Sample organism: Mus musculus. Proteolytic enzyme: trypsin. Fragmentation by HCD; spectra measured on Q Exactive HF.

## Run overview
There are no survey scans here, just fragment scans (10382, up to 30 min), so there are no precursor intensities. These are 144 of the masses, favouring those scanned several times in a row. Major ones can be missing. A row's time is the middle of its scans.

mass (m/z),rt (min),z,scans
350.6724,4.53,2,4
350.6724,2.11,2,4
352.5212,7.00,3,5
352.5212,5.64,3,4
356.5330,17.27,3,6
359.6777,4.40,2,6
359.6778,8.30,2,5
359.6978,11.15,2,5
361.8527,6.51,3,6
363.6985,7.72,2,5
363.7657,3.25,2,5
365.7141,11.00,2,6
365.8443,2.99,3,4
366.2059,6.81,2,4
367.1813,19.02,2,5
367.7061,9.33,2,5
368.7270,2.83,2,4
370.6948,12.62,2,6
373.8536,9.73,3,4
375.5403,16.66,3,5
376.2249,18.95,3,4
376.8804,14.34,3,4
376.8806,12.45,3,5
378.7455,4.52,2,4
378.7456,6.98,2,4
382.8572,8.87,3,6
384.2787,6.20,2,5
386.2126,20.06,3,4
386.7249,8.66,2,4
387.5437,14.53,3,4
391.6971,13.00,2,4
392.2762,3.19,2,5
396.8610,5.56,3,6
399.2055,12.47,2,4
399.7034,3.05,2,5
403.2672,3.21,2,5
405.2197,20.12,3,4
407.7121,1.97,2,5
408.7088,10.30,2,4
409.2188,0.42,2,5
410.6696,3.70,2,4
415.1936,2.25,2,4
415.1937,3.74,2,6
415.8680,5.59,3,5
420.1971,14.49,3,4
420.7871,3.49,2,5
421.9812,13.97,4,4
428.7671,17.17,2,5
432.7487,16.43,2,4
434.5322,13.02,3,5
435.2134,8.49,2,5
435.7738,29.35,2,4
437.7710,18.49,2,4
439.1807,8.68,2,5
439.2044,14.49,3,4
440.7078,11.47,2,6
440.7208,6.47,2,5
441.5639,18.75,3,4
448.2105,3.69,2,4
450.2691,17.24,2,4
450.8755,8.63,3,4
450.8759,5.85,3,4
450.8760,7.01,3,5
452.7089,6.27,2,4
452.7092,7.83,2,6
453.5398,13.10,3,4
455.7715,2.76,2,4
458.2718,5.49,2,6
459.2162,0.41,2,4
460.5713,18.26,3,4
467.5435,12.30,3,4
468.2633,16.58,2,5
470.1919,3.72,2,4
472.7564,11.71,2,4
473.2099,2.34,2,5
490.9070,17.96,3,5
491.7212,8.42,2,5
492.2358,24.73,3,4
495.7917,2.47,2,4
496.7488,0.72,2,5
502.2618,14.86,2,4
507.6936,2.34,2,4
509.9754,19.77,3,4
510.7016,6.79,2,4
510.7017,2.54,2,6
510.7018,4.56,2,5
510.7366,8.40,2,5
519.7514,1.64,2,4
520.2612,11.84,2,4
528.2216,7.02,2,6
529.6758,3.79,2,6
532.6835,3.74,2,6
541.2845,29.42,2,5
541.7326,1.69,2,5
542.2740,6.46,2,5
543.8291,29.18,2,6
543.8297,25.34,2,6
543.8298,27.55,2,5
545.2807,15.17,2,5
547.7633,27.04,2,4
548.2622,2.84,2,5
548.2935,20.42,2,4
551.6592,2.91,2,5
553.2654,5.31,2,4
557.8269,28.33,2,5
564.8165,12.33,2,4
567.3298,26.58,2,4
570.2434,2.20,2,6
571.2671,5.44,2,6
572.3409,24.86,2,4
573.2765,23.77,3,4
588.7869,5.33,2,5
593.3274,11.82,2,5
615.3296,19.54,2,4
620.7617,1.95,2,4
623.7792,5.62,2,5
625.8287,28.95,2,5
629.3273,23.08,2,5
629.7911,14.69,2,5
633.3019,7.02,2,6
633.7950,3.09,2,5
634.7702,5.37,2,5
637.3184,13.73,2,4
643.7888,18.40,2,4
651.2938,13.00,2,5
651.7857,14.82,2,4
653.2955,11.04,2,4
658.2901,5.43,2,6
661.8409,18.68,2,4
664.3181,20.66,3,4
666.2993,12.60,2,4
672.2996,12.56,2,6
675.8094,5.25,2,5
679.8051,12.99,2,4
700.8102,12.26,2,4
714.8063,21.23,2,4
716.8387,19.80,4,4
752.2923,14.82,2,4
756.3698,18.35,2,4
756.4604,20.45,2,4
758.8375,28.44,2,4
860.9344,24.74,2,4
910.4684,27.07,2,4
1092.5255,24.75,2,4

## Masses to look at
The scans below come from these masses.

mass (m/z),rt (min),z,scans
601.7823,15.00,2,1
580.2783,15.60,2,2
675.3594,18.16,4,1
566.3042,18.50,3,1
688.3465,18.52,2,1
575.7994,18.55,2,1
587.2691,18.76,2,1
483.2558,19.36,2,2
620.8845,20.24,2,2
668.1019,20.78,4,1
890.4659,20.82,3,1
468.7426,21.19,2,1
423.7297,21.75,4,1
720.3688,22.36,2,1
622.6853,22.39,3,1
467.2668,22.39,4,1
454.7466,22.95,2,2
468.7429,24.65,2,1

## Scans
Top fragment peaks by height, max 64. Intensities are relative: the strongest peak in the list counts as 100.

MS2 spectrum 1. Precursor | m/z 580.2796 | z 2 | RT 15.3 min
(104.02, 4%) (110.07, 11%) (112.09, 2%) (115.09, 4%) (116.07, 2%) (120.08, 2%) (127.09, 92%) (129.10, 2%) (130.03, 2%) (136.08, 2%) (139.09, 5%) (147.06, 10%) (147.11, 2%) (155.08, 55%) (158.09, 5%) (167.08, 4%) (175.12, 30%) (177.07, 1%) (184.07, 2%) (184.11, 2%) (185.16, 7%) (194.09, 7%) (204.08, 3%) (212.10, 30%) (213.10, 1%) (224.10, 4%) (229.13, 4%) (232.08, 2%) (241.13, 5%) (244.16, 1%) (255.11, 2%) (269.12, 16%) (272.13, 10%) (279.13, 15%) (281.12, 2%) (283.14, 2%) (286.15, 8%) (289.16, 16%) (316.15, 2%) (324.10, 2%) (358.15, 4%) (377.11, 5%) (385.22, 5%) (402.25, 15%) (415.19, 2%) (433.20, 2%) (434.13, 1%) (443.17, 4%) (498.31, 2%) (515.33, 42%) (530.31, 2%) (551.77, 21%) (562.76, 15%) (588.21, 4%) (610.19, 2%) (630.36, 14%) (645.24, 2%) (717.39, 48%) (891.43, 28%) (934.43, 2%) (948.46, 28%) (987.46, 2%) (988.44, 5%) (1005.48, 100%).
Hits: {"GPGGC(pam)SDLLNR": "very likely, 90%"}
Peaks accounted for: 1005.48 is y9 | 127.09 is a2 | 155.08 is b2 | 717.39 is y6 | 515.33 is y4 | 212.10 is b3 | 175.12 is y1 | 891.43 is y7 | 948.46 is y8 | 551.77 is y10++ | 289.16 is y2 | 269.12 is b4 | 402.25 is y3 | 630.36 is y5 | 272.13 is y2-NH3 | 194.09 is b3-H2O | 385.22 is y3-NH3 | 158.09 is y1-NH3 | 241.13 is a4 | 377.11 is internal-C(pam)SD | 588.21 is internal-PGGC(pam)SD | 443.17 is b5 | 204.08 is internal-GC(pam)-CO | 316.15 is internal-SDL | 232.08 is internal-GC(pam) | 112.09 is imm R-NH3 | 184.11 is a3 | 498.31 is y4-NH3 | 213.10 is b3 M+1 | 434.13 is internal-GC(pam)SD

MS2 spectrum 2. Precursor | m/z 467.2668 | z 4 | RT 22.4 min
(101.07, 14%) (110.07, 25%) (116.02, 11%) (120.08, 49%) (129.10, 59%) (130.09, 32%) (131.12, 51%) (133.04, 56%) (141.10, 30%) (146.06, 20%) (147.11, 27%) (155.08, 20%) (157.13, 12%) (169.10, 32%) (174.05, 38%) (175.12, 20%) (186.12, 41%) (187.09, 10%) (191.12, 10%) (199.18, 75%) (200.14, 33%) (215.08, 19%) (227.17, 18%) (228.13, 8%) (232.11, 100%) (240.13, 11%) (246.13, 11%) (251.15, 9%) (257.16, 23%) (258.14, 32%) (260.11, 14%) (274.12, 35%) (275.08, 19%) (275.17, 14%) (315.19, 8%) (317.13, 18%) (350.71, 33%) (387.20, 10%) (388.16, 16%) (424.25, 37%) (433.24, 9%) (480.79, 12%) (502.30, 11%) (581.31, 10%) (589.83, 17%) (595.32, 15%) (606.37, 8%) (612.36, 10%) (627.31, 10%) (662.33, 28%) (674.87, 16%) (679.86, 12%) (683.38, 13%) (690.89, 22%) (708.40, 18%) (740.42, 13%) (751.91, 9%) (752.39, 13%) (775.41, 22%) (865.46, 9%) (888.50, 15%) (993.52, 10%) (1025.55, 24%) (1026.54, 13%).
Hits: {"LLC(cam)VGLK(cam)HLLC(cam)NLQK": "likely, 70%", "other": "long shot, 30%"}
Peaks accounted for: 199.18 is a2 | 129.10 is y1-H2O | 133.04 is imm C(cam) | 258.14 is y2-NH3 | 130.09 is y1-NH3 | 662.33 is y5 | 147.11 is y1 | 110.07 is imm H | 1025.55 is y8 | 257.16 is y2-H2O | 775.41 is y6 | 690.89 is y11++ | 317.13 is internal-C(cam)VG | 227.17 is b2 | 388.16 is internal-LC(cam)N | 888.50 is y7 | 275.17 is y2 | 101.07 is imm Q | 740.42 is y12++ | 502.30 is y4 | 387.20 is b3

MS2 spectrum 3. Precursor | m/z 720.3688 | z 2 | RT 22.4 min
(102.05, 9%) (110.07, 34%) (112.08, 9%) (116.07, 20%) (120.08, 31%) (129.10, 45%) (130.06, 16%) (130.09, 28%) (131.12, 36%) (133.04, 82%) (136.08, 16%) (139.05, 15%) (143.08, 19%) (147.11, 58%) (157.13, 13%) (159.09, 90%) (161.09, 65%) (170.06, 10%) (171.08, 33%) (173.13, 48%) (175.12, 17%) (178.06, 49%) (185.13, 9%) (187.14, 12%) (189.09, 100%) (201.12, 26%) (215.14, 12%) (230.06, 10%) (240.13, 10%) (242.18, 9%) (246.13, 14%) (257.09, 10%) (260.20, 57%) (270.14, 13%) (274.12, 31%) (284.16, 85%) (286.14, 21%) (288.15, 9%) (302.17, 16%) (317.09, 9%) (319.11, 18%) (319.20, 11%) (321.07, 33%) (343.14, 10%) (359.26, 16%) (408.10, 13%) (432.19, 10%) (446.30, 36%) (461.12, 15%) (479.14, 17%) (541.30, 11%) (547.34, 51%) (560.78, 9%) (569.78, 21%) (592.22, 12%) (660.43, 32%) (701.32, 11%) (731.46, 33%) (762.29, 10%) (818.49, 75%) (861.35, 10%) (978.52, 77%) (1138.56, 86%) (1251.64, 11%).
Hits: {"TSIC(cam)C(cam)SALTSVLK": "very likely, 90%"}
Peaks accounted for: 189.09 is b2 | 1138.56 is y10 | 284.16 is b3-H2O | 133.04 is imm C(cam) | 978.52 is y9 | 818.49 is y8 | 161.09 is a2 | 147.11 is y1 | 260.20 is y2 | 547.34 is y5 | 173.13 is internal-SI-CO | 129.10 is y1-H2O | 446.30 is y4 | 171.08 is b2-H2O | 731.46 is y7 | 321.07 is internal-C(cam)C(cam) | 660.43 is y6 | 274.12 is internal-IC(cam) | 130.09 is y1-NH3 | 201.12 is internal-SI | 569.78 is y10++ | 319.11 is internal-C(cam)SA | 479.14 is internal-C(cam)C(cam)SA | 302.17 is b3 | 359.26 is y3 | 246.13 is internal-IC(cam)-CO | 408.10 is internal-C(cam)C(cam)S | 157.13 is internal-AL-CO | 215.14 is internal-LT | 187.14 is internal-LT-CO | 1251.64 is y11 | 762.29 is b7-H2O | 432.19 is internal-C(cam)SAL | 242.18 is y2-H2O | 185.13 is internal-AL | 560.78 is y10-H2O++

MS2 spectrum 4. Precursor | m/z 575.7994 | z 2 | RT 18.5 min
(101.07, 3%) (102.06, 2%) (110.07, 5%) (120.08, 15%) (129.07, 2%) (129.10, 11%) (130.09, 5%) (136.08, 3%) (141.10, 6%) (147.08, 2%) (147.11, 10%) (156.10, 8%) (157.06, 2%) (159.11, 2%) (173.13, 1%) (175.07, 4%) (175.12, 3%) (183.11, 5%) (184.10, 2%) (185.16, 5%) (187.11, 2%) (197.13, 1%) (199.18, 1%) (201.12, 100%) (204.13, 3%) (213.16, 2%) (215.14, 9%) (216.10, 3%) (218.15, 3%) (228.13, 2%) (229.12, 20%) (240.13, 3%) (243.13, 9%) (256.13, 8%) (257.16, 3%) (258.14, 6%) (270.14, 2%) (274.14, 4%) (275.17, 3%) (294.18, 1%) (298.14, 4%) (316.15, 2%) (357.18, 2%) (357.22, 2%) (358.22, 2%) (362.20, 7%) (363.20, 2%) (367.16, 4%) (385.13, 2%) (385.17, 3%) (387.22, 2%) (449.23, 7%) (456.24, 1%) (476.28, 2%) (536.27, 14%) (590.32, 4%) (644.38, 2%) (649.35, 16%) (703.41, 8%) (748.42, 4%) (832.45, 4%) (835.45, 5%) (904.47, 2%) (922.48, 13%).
Hits: {"DISSVLSSSQK": "near certain, 99%"}
Peaks accounted for: 201.12 is a2 | 229.12 is b2 | 649.35 is y6 | 536.27 is y5 | 922.48 is y9 | 129.10 is y1-H2O | 147.11 is y1 | 256.13 is internal-SSV-H2O | 362.20 is y3 | 449.23 is y4 | 258.14 is y2-NH3 | 185.16 is internal-VL-CO | 130.09 is y1-NH3 | 835.45 is y8 | 298.14 is b3-H2O | 274.14 is internal-SSV | 748.42 is y7 | 175.07 is internal-SS | 275.17 is y2 | 385.17 is b4-H2O | 101.07 is imm Q | 216.10 is internal-SQ | 257.16 is y2-H2O | 316.15 is b3 | 387.22 is internal-ISSV | 147.08 is internal-SS-CO | 157.06 is internal-SS-H2O | 159.11 is internal-SV-CO | 213.16 is internal-VL | 904.47 is y9-H2O | 187.11 is internal-SV

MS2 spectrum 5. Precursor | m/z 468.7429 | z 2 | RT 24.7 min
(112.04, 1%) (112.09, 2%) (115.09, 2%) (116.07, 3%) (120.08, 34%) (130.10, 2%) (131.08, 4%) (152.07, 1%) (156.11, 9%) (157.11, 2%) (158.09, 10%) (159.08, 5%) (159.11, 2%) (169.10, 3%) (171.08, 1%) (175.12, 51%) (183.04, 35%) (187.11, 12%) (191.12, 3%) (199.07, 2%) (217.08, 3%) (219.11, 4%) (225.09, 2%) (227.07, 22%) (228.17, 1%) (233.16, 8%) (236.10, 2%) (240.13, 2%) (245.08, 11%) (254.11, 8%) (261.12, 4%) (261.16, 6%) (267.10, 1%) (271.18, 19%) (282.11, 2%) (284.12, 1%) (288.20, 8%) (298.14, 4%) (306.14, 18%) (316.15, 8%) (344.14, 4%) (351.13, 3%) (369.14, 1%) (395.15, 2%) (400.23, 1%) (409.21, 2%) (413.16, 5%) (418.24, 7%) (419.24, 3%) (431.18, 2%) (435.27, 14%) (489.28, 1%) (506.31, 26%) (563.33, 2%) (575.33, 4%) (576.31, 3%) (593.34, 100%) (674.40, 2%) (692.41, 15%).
Hits: {"(fo)-TDVSAFLR": "very likely, 90%"}
Peaks accounted for: 593.34 is y5 | 175.12 is y1 | 120.08 is imm F | 506.31 is y4 | 227.07 is b2-H2O | 271.18 is y2-NH3 | 306.14 is internal-SAF | 692.41 is y6 | 435.27 is y3 | 187.11 is internal-VS | 245.08 is b2 | 158.09 is y1-NH3 | 316.15 is a3 | 233.16 is internal-FL-CO | 288.20 is y2 | 418.24 is y3-NH3 | 261.16 is internal-FL | 413.16 is b4-H2O | 159.08 is internal-SA | 344.14 is b3 | 131.08 is internal-SA-CO | 219.11 is internal-AF | 575.33 is y5-H2O | 217.08 is a2 | 576.31 is y5-NH3 | 191.12 is internal-AF-CO | 169.10 is internal-VS-H2O | 159.11 is internal-VS-CO | 431.18 is b4 | 112.09 is imm R-NH3 | 157.11 is y1-H2O | 674.40 is y6-H2O | 489.28 is y4-NH3

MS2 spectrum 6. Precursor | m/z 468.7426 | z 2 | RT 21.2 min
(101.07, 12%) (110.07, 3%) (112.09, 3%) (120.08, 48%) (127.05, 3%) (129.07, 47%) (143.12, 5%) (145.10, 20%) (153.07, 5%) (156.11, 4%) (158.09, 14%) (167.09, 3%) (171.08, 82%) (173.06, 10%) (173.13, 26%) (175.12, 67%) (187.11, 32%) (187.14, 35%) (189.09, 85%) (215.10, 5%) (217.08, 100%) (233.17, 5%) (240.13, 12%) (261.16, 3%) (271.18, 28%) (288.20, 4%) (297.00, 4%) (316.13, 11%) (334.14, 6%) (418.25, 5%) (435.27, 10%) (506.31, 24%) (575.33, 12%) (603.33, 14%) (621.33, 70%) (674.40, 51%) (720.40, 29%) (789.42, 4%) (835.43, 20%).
Same precursor as scan 5, but 3 min earlier. A modification may sit on another residue here, which would move the fragments between the two sites. Recurring here: that scan's y1, y2, y3 and y4.
Hits: {"TDVS(fo)AFLR": "very likely, 90%"}
Peaks accounted for: 217.08 is b2 | 189.09 is a2 | 621.33 is y5 | 175.12 is y1 | 120.08 is imm F | 187.11 is internal-DV-CO | 720.40 is y6 | 271.18 is y2-NH3 | 506.31 is y4 | 835.43 is y7 | 603.33 is y5-H2O | 158.09 is y1-NH3 | 316.13 is internal-S(fo)AF-H2O | 435.27 is y3 | 334.14 is internal-S(fo)AF | 215.10 is internal-DV | 418.25 is y3-NH3 | 233.17 is internal-FL-CO | 288.20 is y2 | 261.16 is internal-FL | 112.09 is imm R-NH3

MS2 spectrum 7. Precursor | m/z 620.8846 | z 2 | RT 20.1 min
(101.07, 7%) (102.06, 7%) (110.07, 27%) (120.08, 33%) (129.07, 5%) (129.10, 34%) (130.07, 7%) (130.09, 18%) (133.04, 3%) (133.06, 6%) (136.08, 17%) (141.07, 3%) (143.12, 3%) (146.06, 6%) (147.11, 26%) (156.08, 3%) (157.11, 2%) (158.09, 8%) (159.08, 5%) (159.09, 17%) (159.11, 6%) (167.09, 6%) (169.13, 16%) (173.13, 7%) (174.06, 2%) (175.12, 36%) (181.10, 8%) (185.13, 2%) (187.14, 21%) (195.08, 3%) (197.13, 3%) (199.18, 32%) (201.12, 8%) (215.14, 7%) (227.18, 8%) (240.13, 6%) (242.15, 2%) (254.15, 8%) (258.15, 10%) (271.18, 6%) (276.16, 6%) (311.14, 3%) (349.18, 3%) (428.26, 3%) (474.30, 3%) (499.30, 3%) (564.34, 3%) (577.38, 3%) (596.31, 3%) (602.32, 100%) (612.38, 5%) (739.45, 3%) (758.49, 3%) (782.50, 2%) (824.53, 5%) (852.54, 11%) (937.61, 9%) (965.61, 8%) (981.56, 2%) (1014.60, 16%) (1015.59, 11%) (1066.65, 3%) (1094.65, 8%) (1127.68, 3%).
Hits: {"LITTRPVALEK": "near certain, 99%"}
Peaks accounted for: 129.10 is y1-H2O | 199.18 is a2 | 147.11 is y1 | 130.09 is y1-NH3 | 1014.60 is y9 | 852.54 is b8 | 258.15 is y2-H2O | 965.61 is b9 | 1094.65 is b10 | 227.18 is b2 | 102.06 is imm E | 276.16 is y2 | 612.38 is p-NH3++ | 824.53 is a8 | 1127.68 is y10 | 474.30 is b9-H2O++ | 564.34 is y10++

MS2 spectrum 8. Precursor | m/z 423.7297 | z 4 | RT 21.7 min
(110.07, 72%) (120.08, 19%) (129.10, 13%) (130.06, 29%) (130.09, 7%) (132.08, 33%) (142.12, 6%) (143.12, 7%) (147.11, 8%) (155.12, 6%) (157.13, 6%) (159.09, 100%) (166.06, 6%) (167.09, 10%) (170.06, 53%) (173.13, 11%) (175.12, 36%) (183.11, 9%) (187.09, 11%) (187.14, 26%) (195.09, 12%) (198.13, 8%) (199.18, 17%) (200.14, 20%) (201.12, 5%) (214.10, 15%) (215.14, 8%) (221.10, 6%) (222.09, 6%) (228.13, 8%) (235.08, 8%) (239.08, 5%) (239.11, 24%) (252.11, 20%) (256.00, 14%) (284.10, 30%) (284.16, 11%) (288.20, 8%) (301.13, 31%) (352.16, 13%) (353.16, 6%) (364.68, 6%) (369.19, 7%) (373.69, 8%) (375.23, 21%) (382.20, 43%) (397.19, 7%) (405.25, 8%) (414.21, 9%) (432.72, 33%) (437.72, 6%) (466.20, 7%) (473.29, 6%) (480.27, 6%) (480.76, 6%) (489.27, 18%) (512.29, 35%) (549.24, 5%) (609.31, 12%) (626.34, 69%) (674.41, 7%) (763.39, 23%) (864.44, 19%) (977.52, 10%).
Hits: {"WNLSTILTHNHSLR": "near certain, 99%"}
Peaks accounted for: 159.09 is imm W | 110.07 is imm H | 626.34 is y5 | 382.20 is y6++ | 175.12 is y1 | 512.29 is y4 | 432.72 is y7++ | 301.13 is b2 | 284.10 is b2-NH3 | 187.14 is internal-TI-CO | 239.11 is internal-TH | 763.39 is y6 | 375.23 is y3 | 200.14 is internal-NL-CO | 252.11 is internal-HN | 864.44 is y7 | 489.27 is y8++ | 609.31 is y5-NH3 | 173.13 is internal-LS-CO | 977.52 is y8 | 183.11 is internal-LS-H2O | 414.21 is b3 | 215.14 is internal-TI | 373.69 is y6-NH3++ | 288.20 is y2 | 228.13 is internal-NL | 397.19 is b3-NH3 | 221.10 is internal-TH-H2O | 480.27 is y8-H2O++ | 201.12 is internal-LS

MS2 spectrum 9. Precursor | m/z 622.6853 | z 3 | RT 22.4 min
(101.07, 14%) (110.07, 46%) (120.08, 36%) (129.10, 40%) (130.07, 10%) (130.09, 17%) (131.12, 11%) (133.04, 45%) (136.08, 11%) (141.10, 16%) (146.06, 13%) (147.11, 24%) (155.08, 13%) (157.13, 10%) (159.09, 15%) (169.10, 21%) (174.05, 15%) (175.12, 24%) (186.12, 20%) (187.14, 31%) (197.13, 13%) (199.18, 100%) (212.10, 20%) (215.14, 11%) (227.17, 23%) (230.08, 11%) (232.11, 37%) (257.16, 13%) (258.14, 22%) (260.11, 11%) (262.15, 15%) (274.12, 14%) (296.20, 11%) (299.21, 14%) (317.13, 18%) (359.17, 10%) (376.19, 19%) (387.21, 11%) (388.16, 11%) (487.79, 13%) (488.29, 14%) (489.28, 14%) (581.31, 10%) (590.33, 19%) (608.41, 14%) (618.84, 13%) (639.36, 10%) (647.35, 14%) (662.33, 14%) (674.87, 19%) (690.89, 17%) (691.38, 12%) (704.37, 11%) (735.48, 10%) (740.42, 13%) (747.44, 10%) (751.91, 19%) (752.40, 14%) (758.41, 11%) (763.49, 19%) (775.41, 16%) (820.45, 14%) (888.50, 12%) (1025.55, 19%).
Hits: {"LLC(cam)VGLK(cam)HLLC(cam)NLQK": "likely, 70%", "other": "long shot, 30%"}
Peaks accounted for: 199.18 is a2 | 110.07 is imm H | 133.04 is imm C(cam) | 129.10 is y1-H2O | 147.11 is y1 | 227.17 is b2 | 258.14 is y2-NH3 | 1025.55 is y8 | 317.13 is internal-C(cam)VG | 130.09 is y1-NH3 | 690.89 is y11++ | 775.41 is y6 | 662.33 is y5 | 820.45 is y13++ | 101.07 is imm Q | 257.16 is y2-H2O | 888.50 is y7 | 387.21 is b3 | 388.16 is internal-LC(cam)N

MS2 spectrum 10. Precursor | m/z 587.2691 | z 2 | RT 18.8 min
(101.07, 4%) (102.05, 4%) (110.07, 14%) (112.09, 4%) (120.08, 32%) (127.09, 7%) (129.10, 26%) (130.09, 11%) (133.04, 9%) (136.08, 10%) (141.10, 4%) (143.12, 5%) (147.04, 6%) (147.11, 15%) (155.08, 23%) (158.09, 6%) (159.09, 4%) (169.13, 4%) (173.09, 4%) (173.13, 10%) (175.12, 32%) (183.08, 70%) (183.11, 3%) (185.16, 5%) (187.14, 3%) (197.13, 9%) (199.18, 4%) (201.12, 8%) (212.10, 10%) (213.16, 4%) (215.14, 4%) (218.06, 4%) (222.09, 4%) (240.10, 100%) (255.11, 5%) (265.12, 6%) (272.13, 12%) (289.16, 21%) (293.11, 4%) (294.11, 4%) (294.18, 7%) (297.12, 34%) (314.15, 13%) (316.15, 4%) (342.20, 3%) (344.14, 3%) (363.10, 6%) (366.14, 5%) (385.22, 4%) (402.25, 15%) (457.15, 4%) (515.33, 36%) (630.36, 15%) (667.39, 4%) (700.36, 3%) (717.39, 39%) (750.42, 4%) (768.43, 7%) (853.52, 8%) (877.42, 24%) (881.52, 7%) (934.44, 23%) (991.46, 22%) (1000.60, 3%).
Relative to scan 1, the neutral mass is about 13.98 Da heavier. Recurring here: scan 1's y1, y2, y3, y4, y5 and y6. Shifted by that mass: scan 1's b5 to 457.15.
Hits: {"(fo)-GPGGC(cam)SDLLNR": "very likely, 90%"}
Peaks accounted for: 240.10 is b3 | 183.08 is b2 | 717.39 is y6 | 515.33 is y4 | 297.12 is b4 | 175.12 is y1 | 877.42 is y7 | 934.44 is y8 | 155.08 is a2 | 991.46 is y9 | 289.16 is y2 | 402.25 is y3 | 630.36 is y5 | 272.13 is y2-NH3 | 212.10 is a3 | 133.04 is imm C(cam) | 363.10 is internal-C(cam)SD | 158.09 is y1-NH3 | 222.09 is b3-H2O | 112.09 is imm R-NH3 | 457.15 is b5 | 385.22 is y3-NH3 | 316.15 is internal-SDL | 218.06 is internal-GC(cam) | 342.20 is internal-DLL | 700.36 is y6-NH3

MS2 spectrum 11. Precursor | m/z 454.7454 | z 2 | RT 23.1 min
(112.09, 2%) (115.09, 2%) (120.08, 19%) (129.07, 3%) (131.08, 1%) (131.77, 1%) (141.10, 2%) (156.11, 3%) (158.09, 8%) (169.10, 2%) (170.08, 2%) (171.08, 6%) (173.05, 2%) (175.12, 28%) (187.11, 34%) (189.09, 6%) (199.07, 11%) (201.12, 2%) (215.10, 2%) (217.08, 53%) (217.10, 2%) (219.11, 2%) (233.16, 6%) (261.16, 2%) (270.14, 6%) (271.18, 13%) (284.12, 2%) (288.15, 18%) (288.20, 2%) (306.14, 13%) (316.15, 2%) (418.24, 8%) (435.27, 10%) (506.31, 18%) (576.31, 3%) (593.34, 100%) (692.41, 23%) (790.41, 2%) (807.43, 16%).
Compared with scan 6, the neutral mass is about 27.99 Da lighter. Shared peaks include that scan's b2, y1, y2, y3 and y4. Shifted by that mass: scan 6's y5 to 593.34, y6 to 692.41, y7 to 807.43.
Hits: {"TDVSAFLR": "near certain, 99%"}
Peaks accounted for: 593.34 is y5 | 217.08 is b2 | 187.11 is internal-VS | 175.12 is y1 | 692.41 is y6 | 120.08 is imm F | 288.15 is a3 | 506.31 is y4 | 807.43 is y7 | 271.18 is y2-NH3 | 306.14 is internal-SAF | 199.07 is b2-H2O | 435.27 is y3 | 158.09 is y1-NH3 | 418.24 is y3-NH3 | 233.16 is internal-FL-CO | 189.09 is a2 | 576.31 is y5-NH3 | 261.16 is internal-FL | 215.10 is internal-DV | 288.20 is y2 | 112.09 is imm R-NH3 | 169.10 is internal-VS-H2O | 790.41 is y7-NH3 | 219.11 is internal-AF | 316.15 is b3

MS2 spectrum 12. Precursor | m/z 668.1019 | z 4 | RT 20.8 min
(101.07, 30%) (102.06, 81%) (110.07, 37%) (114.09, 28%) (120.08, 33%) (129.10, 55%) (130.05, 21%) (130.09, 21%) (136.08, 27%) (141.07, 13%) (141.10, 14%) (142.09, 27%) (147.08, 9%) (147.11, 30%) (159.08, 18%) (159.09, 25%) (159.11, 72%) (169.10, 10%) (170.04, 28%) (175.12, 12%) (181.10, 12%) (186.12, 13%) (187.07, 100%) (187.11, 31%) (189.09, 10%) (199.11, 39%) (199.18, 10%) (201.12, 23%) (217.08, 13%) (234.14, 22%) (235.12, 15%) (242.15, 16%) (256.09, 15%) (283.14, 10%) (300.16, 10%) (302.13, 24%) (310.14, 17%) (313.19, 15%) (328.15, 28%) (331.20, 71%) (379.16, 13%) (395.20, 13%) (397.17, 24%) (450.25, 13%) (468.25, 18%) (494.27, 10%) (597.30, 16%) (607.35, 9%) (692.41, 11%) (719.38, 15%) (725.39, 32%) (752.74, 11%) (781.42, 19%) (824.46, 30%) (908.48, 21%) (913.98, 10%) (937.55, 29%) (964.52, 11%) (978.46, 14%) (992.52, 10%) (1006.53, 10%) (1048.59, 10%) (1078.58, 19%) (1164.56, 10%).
Hits: {"(fo)-LGESVDLNSRYTQLQLVKEHPSK": "very likely, 85%", "other": "long shot, 15%"}
Peaks accounted for: 187.07 is internal-GE | 102.06 is imm E | 159.11 is internal-SV-CO | 331.20 is y3 | 129.10 is y1-H2O | 199.11 is b2 | 110.07 is imm H | 725.39 is y6 | 187.11 is internal-SV | 101.07 is imm Q | 147.11 is y1 | 824.46 is y7 | 937.55 is y8 | 114.09 is a1 | 328.15 is b3 | 136.08 is imm Y | 142.09 is b1 | 302.13 is internal-SVD | 397.17 is b4-H2O | 234.14 is y2 | 130.09 is y1-NH3 | 1078.58 is y18++ | 781.42 is y20+++ | 159.08 is internal-GE-CO | 468.25 is y4 | 310.14 is b3-H2O | 597.30 is y5 | 242.15 is internal-QL | 235.12 is internal-HP | 313.19 is y8+++ | 719.38 is y18+++ | 395.20 is internal-KEH | 217.08 is internal-ES | 450.25 is y4-H2O | 181.10 is b2-H2O | 964.52 is y16++ | 494.27 is internal-VKEH | 1048.59 is y9-NH3 | 169.10 is internal-SV-H2O | 300.16 is a3 | 189.09 is internal-ES-CO

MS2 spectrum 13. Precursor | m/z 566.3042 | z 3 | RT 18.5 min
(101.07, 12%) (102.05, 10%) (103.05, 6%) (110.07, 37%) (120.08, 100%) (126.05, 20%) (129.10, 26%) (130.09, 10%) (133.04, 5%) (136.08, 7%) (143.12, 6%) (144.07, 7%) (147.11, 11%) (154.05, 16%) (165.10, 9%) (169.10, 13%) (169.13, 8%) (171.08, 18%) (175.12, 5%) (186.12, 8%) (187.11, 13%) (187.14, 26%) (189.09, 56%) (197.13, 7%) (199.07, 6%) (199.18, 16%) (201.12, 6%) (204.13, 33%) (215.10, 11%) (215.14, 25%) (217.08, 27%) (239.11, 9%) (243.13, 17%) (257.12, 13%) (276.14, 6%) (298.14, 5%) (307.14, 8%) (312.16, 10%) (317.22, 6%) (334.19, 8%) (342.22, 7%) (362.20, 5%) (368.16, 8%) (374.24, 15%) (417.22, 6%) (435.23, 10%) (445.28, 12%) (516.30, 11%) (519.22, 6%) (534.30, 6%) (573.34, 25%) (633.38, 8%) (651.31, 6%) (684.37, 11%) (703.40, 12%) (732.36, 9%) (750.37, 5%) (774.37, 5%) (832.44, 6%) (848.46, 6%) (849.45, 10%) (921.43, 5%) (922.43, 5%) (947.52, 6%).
Hits: {"SEPVHTVVFQGAAGIGK": "near certain, 99%"}
Peaks accounted for: 120.08 is imm F | 189.09 is a2 | 110.07 is imm H | 204.13 is y2 | 217.08 is b2 | 129.10 is y1-H2O | 573.34 is y7 | 374.24 is y4 | 257.12 is internal-QGA | 187.11 is y2-NH3 | 445.28 is y5 | 101.07 is imm Q | 147.11 is y1 | 684.37 is y8-NH3 | 130.09 is y1-NH3 | 102.05 is imm E | 435.23 is internal-PVHT | 849.45 is b8 | 239.11 is internal-HT | 732.36 is b7-H2O | 169.13 is internal-PV-CO | 334.19 is internal-PVH | 186.12 is y2-H2O | 197.13 is internal-PV | 317.22 is y3 | 199.07 is b2-H2O | 534.30 is internal-PVHTV | 848.46 is y9 | 201.12 is internal-TV | 651.31 is b6 | 947.52 is y10 | 276.14 is internal-FQ | 750.37 is b7

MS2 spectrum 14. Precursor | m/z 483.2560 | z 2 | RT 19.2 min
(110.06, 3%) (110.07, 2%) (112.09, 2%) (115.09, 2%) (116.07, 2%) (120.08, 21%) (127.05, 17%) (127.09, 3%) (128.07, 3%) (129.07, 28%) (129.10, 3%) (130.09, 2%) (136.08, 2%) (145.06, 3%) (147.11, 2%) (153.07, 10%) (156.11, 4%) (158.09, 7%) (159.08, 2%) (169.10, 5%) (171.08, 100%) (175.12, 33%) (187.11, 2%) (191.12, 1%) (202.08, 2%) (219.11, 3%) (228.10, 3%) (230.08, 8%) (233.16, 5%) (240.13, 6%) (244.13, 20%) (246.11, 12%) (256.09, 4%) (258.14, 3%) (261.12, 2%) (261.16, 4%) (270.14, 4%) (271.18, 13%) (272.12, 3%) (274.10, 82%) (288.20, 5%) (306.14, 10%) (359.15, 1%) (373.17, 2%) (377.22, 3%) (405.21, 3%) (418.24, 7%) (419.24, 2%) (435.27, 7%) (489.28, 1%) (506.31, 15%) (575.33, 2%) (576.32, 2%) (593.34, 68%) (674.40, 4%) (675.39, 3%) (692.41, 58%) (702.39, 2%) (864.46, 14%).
Compared with scan 11, this peptide measures about 57.02 Da heavier. Recurring here: scan 11's y1, y2, y3, y4, y5 and y6. Shifted by that mass: scan 11's b2 to 274.10, b3 to 373.17, y7 to 864.46.
Hits: {"TD(cam)VSAFLR": "very likely, 90%"}
Peaks accounted for: 274.10 is b2 | 593.34 is y5 | 692.41 is y6 | 175.12 is y1 | 120.08 is imm F | 244.13 is internal-D(cam)V-CO | 506.31 is y4 | 864.46 is y7 | 271.18 is y2-NH3 | 246.11 is a2 | 306.14 is internal-SAF | 435.27 is y3 | 418.24 is y3-NH3 | 158.09 is y1-NH3 | 240.13 is internal-VSA-H2O | 288.20 is y2 | 233.16 is internal-FL-CO | 169.10 is internal-VS-H2O | 261.16 is internal-FL | 256.09 is b2-H2O | 674.40 is y6-H2O | 272.12 is internal-D(cam)V | 258.14 is internal-VSA | 219.11 is internal-AF | 675.39 is y6-NH3 | 405.21 is internal-VSAF | 576.32 is y5-NH3 | 112.09 is imm R-NH3 | 373.17 is b3 | 575.33 is y5-H2O | 159.08 is internal-SA | 187.11 is internal-VS | 191.12 is internal-AF-CO | 489.28 is y4-NH3 | 359.15 is internal-D(cam)VS

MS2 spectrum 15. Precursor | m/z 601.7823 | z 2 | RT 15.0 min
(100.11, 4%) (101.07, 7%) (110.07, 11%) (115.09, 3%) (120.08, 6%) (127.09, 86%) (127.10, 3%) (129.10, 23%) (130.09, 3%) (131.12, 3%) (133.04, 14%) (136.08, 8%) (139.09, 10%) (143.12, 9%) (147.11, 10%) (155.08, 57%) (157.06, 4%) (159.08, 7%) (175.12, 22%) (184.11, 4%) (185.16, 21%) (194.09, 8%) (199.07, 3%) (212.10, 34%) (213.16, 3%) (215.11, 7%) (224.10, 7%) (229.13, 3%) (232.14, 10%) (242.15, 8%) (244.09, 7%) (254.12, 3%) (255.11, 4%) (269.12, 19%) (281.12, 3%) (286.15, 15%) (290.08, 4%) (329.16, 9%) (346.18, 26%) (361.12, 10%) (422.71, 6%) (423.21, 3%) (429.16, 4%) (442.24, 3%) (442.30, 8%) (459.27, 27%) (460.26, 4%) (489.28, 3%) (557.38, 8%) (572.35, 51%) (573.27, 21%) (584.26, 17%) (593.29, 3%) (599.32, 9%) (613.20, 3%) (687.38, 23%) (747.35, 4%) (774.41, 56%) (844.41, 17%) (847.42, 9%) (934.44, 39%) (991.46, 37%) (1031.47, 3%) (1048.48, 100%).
Hits: unknown

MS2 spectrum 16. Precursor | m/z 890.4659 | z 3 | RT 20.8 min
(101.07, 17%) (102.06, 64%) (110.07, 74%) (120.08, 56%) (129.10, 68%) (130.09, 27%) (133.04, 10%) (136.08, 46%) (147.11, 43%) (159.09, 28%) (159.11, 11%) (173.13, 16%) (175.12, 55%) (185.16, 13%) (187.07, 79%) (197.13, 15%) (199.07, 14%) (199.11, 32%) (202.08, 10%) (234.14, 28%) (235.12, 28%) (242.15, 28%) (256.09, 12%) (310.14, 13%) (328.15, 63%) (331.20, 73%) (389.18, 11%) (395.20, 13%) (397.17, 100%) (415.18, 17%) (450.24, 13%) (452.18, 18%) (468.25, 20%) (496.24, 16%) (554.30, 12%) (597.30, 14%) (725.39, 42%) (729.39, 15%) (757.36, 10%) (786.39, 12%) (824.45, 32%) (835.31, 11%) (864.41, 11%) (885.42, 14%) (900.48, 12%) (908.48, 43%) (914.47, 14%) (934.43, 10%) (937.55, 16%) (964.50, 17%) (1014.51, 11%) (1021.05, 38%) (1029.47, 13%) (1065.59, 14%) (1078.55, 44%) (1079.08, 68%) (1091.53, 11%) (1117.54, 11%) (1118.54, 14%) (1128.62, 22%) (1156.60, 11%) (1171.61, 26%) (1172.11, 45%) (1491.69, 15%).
Same neutral mass as scan 12, in a different charge state and at about the same time. Recurring here: scan 12's b3, y1, y2, y3, y5, y6, y7 and y8.
Hits: {"(fo)-LGESVDLNSRYTQLQLVKEHPSK": "very likely, 90%"}
Peaks accounted for: 397.17 is b4-H2O | 187.07 is internal-GE | 110.07 is imm H | 331.20 is y3 | 129.10 is y1-H2O | 102.06 is imm E | 328.15 is b3 | 136.08 is imm Y | 1172.11 is y20++ M+1 | 147.11 is y1 | 725.39 is y6 | 1021.05 is y17++ | 824.45 is y7 | 199.11 is b2 | 235.12 is internal-HP | 234.14 is y2 | 242.15 is internal-QL | 130.09 is y1-NH3 | 1171.61 is y20++ | 101.07 is imm Q | 964.50 is b17-NH3++ | 415.18 is b4 | 496.24 is b5-H2O | 937.55 is y8 | 1491.69 is b13 | 597.30 is y5 | 914.47 is b16-H2O++ | 1065.59 is y9 | 450.24 is y4-H2O | 310.14 is b3-H2O | 395.20 is internal-KEH | 202.08 is internal-NS

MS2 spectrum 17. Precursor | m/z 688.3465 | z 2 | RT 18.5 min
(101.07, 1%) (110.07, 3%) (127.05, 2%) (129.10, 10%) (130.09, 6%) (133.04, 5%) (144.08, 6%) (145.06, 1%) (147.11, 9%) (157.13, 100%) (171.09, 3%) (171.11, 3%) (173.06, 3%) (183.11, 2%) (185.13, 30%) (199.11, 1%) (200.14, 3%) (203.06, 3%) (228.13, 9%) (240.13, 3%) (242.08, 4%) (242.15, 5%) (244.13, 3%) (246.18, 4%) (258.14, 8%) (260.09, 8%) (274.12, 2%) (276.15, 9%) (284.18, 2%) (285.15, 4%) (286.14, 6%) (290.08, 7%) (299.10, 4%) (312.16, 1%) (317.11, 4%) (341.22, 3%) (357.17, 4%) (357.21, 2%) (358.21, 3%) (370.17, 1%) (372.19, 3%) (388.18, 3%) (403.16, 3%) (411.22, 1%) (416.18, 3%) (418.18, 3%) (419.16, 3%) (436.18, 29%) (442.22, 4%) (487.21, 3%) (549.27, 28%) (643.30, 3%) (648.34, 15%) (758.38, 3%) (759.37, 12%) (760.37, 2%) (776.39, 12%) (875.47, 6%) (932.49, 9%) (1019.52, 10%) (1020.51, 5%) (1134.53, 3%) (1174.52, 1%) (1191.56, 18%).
Hits: {"ALGDSGVQVLC(cam)EK": "near certain, 99%"}
Peaks accounted for: 157.13 is a2 | 185.13 is b2 | 436.18 is y3 | 549.27 is y4 | 1191.56 is y11 | 648.34 is y5 | 776.39 is y6 | 759.37 is y6-NH3 | 1019.52 is y9 | 129.10 is y1-H2O | 932.49 is y8 | 276.15 is y2 | 228.13 is internal-VQ | 147.11 is y1 | 258.14 is y2-H2O | 260.09 is internal-GDS | 290.08 is internal-C(cam)E | 130.09 is y1-NH3 | 875.47 is y7 | 286.14 is internal-LGD | 242.15 is b3 | 133.04 is imm C(cam) | 317.11 is internal-GDSG | 242.08 is internal-GDS-H2O | 285.15 is internal-GVQ | 357.17 is b4 | 171.11 is internal-LG | 758.38 is y6-H2O | 244.13 is internal-SGV | 1134.53 is y10 | 403.16 is internal-LC(cam)E | 173.06 is internal-GD | 418.18 is y3-H2O | 200.14 is internal-VQ-CO | 419.16 is y3-NH3 | 341.22 is internal-QVL | 372.19 is internal-SGVQ | 203.06 is internal-DS | 274.12 is internal-LC(cam) | 127.05 is internal-SG-H2O | 145.06 is internal-SG | 101.07 is imm Q

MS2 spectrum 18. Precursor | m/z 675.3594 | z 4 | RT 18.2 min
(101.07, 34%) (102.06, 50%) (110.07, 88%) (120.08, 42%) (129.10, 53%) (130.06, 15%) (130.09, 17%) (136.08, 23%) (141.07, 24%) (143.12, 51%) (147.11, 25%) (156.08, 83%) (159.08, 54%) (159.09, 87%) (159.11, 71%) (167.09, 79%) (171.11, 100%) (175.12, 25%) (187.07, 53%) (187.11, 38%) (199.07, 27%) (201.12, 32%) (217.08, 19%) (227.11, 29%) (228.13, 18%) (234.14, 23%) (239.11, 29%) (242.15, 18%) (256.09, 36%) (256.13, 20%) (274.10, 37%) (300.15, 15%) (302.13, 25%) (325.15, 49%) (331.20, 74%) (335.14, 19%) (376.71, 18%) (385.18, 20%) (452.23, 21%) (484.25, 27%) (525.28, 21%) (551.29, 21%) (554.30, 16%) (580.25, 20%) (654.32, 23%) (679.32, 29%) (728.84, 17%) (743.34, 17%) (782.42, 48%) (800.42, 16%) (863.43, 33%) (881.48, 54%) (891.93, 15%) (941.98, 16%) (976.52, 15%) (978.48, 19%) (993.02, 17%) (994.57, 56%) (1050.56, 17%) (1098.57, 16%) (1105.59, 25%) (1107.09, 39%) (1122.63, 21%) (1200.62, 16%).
Compared with scan 12, the neutral mass is about 29.03 Da heavier. The peaks in common include that scan's y1, y2 and y3. Shifted by that mass: scan 12's b1 to 171.11 (b2 here).
Hits: {"LGESVDLNSRYTQLQLVKEH(cam)PSK": "likely, 80%", "LGESVDLNSRYTQLQLVKE(cam)HPSK": "long shot, 5%"}
The peaks do not settle the modification site.
Peaks accounted for (best match): 171.11 is b2 | 110.07 is imm H | 331.20 is y3 | 994.57 is y8 | 881.48 is y7 | 129.10 is y1-H2O | 143.12 is a2 | 102.06 is imm E | 782.42 is y6 | 1107.09 is y18++ | 274.10 is internal-GES | 256.09 is internal-GES-H2O | 101.07 is imm Q | 1105.59 is y9-NH3 | 147.11 is y1 | 302.13 is internal-SVD | 654.32 is y5 | 136.08 is imm Y | 234.14 is y2 | 1122.63 is y9 | 452.23 is internal-KEH(cam) | 525.28 is y4 | 551.29 is internal-VKEH(cam) | 130.09 is y1-NH3 | 1098.57 is y18-NH3++ | 300.15 is b3

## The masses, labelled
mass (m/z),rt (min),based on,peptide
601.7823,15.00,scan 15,no label
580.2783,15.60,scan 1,GPGGC(pam)SDLLNR
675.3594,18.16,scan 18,LGESVDLNSRYTQLQLVKEH(cam)PSK (site uncertain)
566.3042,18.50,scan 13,SEPVHTVVFQGAAGIGK
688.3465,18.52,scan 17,ALGDSGVQVLC(cam)EK
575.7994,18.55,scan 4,DISSVLSSSQK
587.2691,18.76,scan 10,(fo)-GPGGC(cam)SDLLNR
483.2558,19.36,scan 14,TD(cam)VSAFLR
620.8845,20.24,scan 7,LITTRPVALEK
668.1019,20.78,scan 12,(fo)-LGESVDLNSRYTQLQLVKEHPSK
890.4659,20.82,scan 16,(fo)-LGESVDLNSRYTQLQLVKEHPSK
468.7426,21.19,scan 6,TDVS(fo)AFLR
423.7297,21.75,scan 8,WNLSTILTHNHSLR
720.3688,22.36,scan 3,TSIC(cam)C(cam)SALTSVLK
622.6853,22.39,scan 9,LLC(cam)VGLK(cam)HLLC(cam)NLQK (uncertain)
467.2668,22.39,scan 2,LLC(cam)VGLK(cam)HLLC(cam)NLQK (uncertain)
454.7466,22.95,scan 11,TDVSAFLR
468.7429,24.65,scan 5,(fo)-TDVSAFLR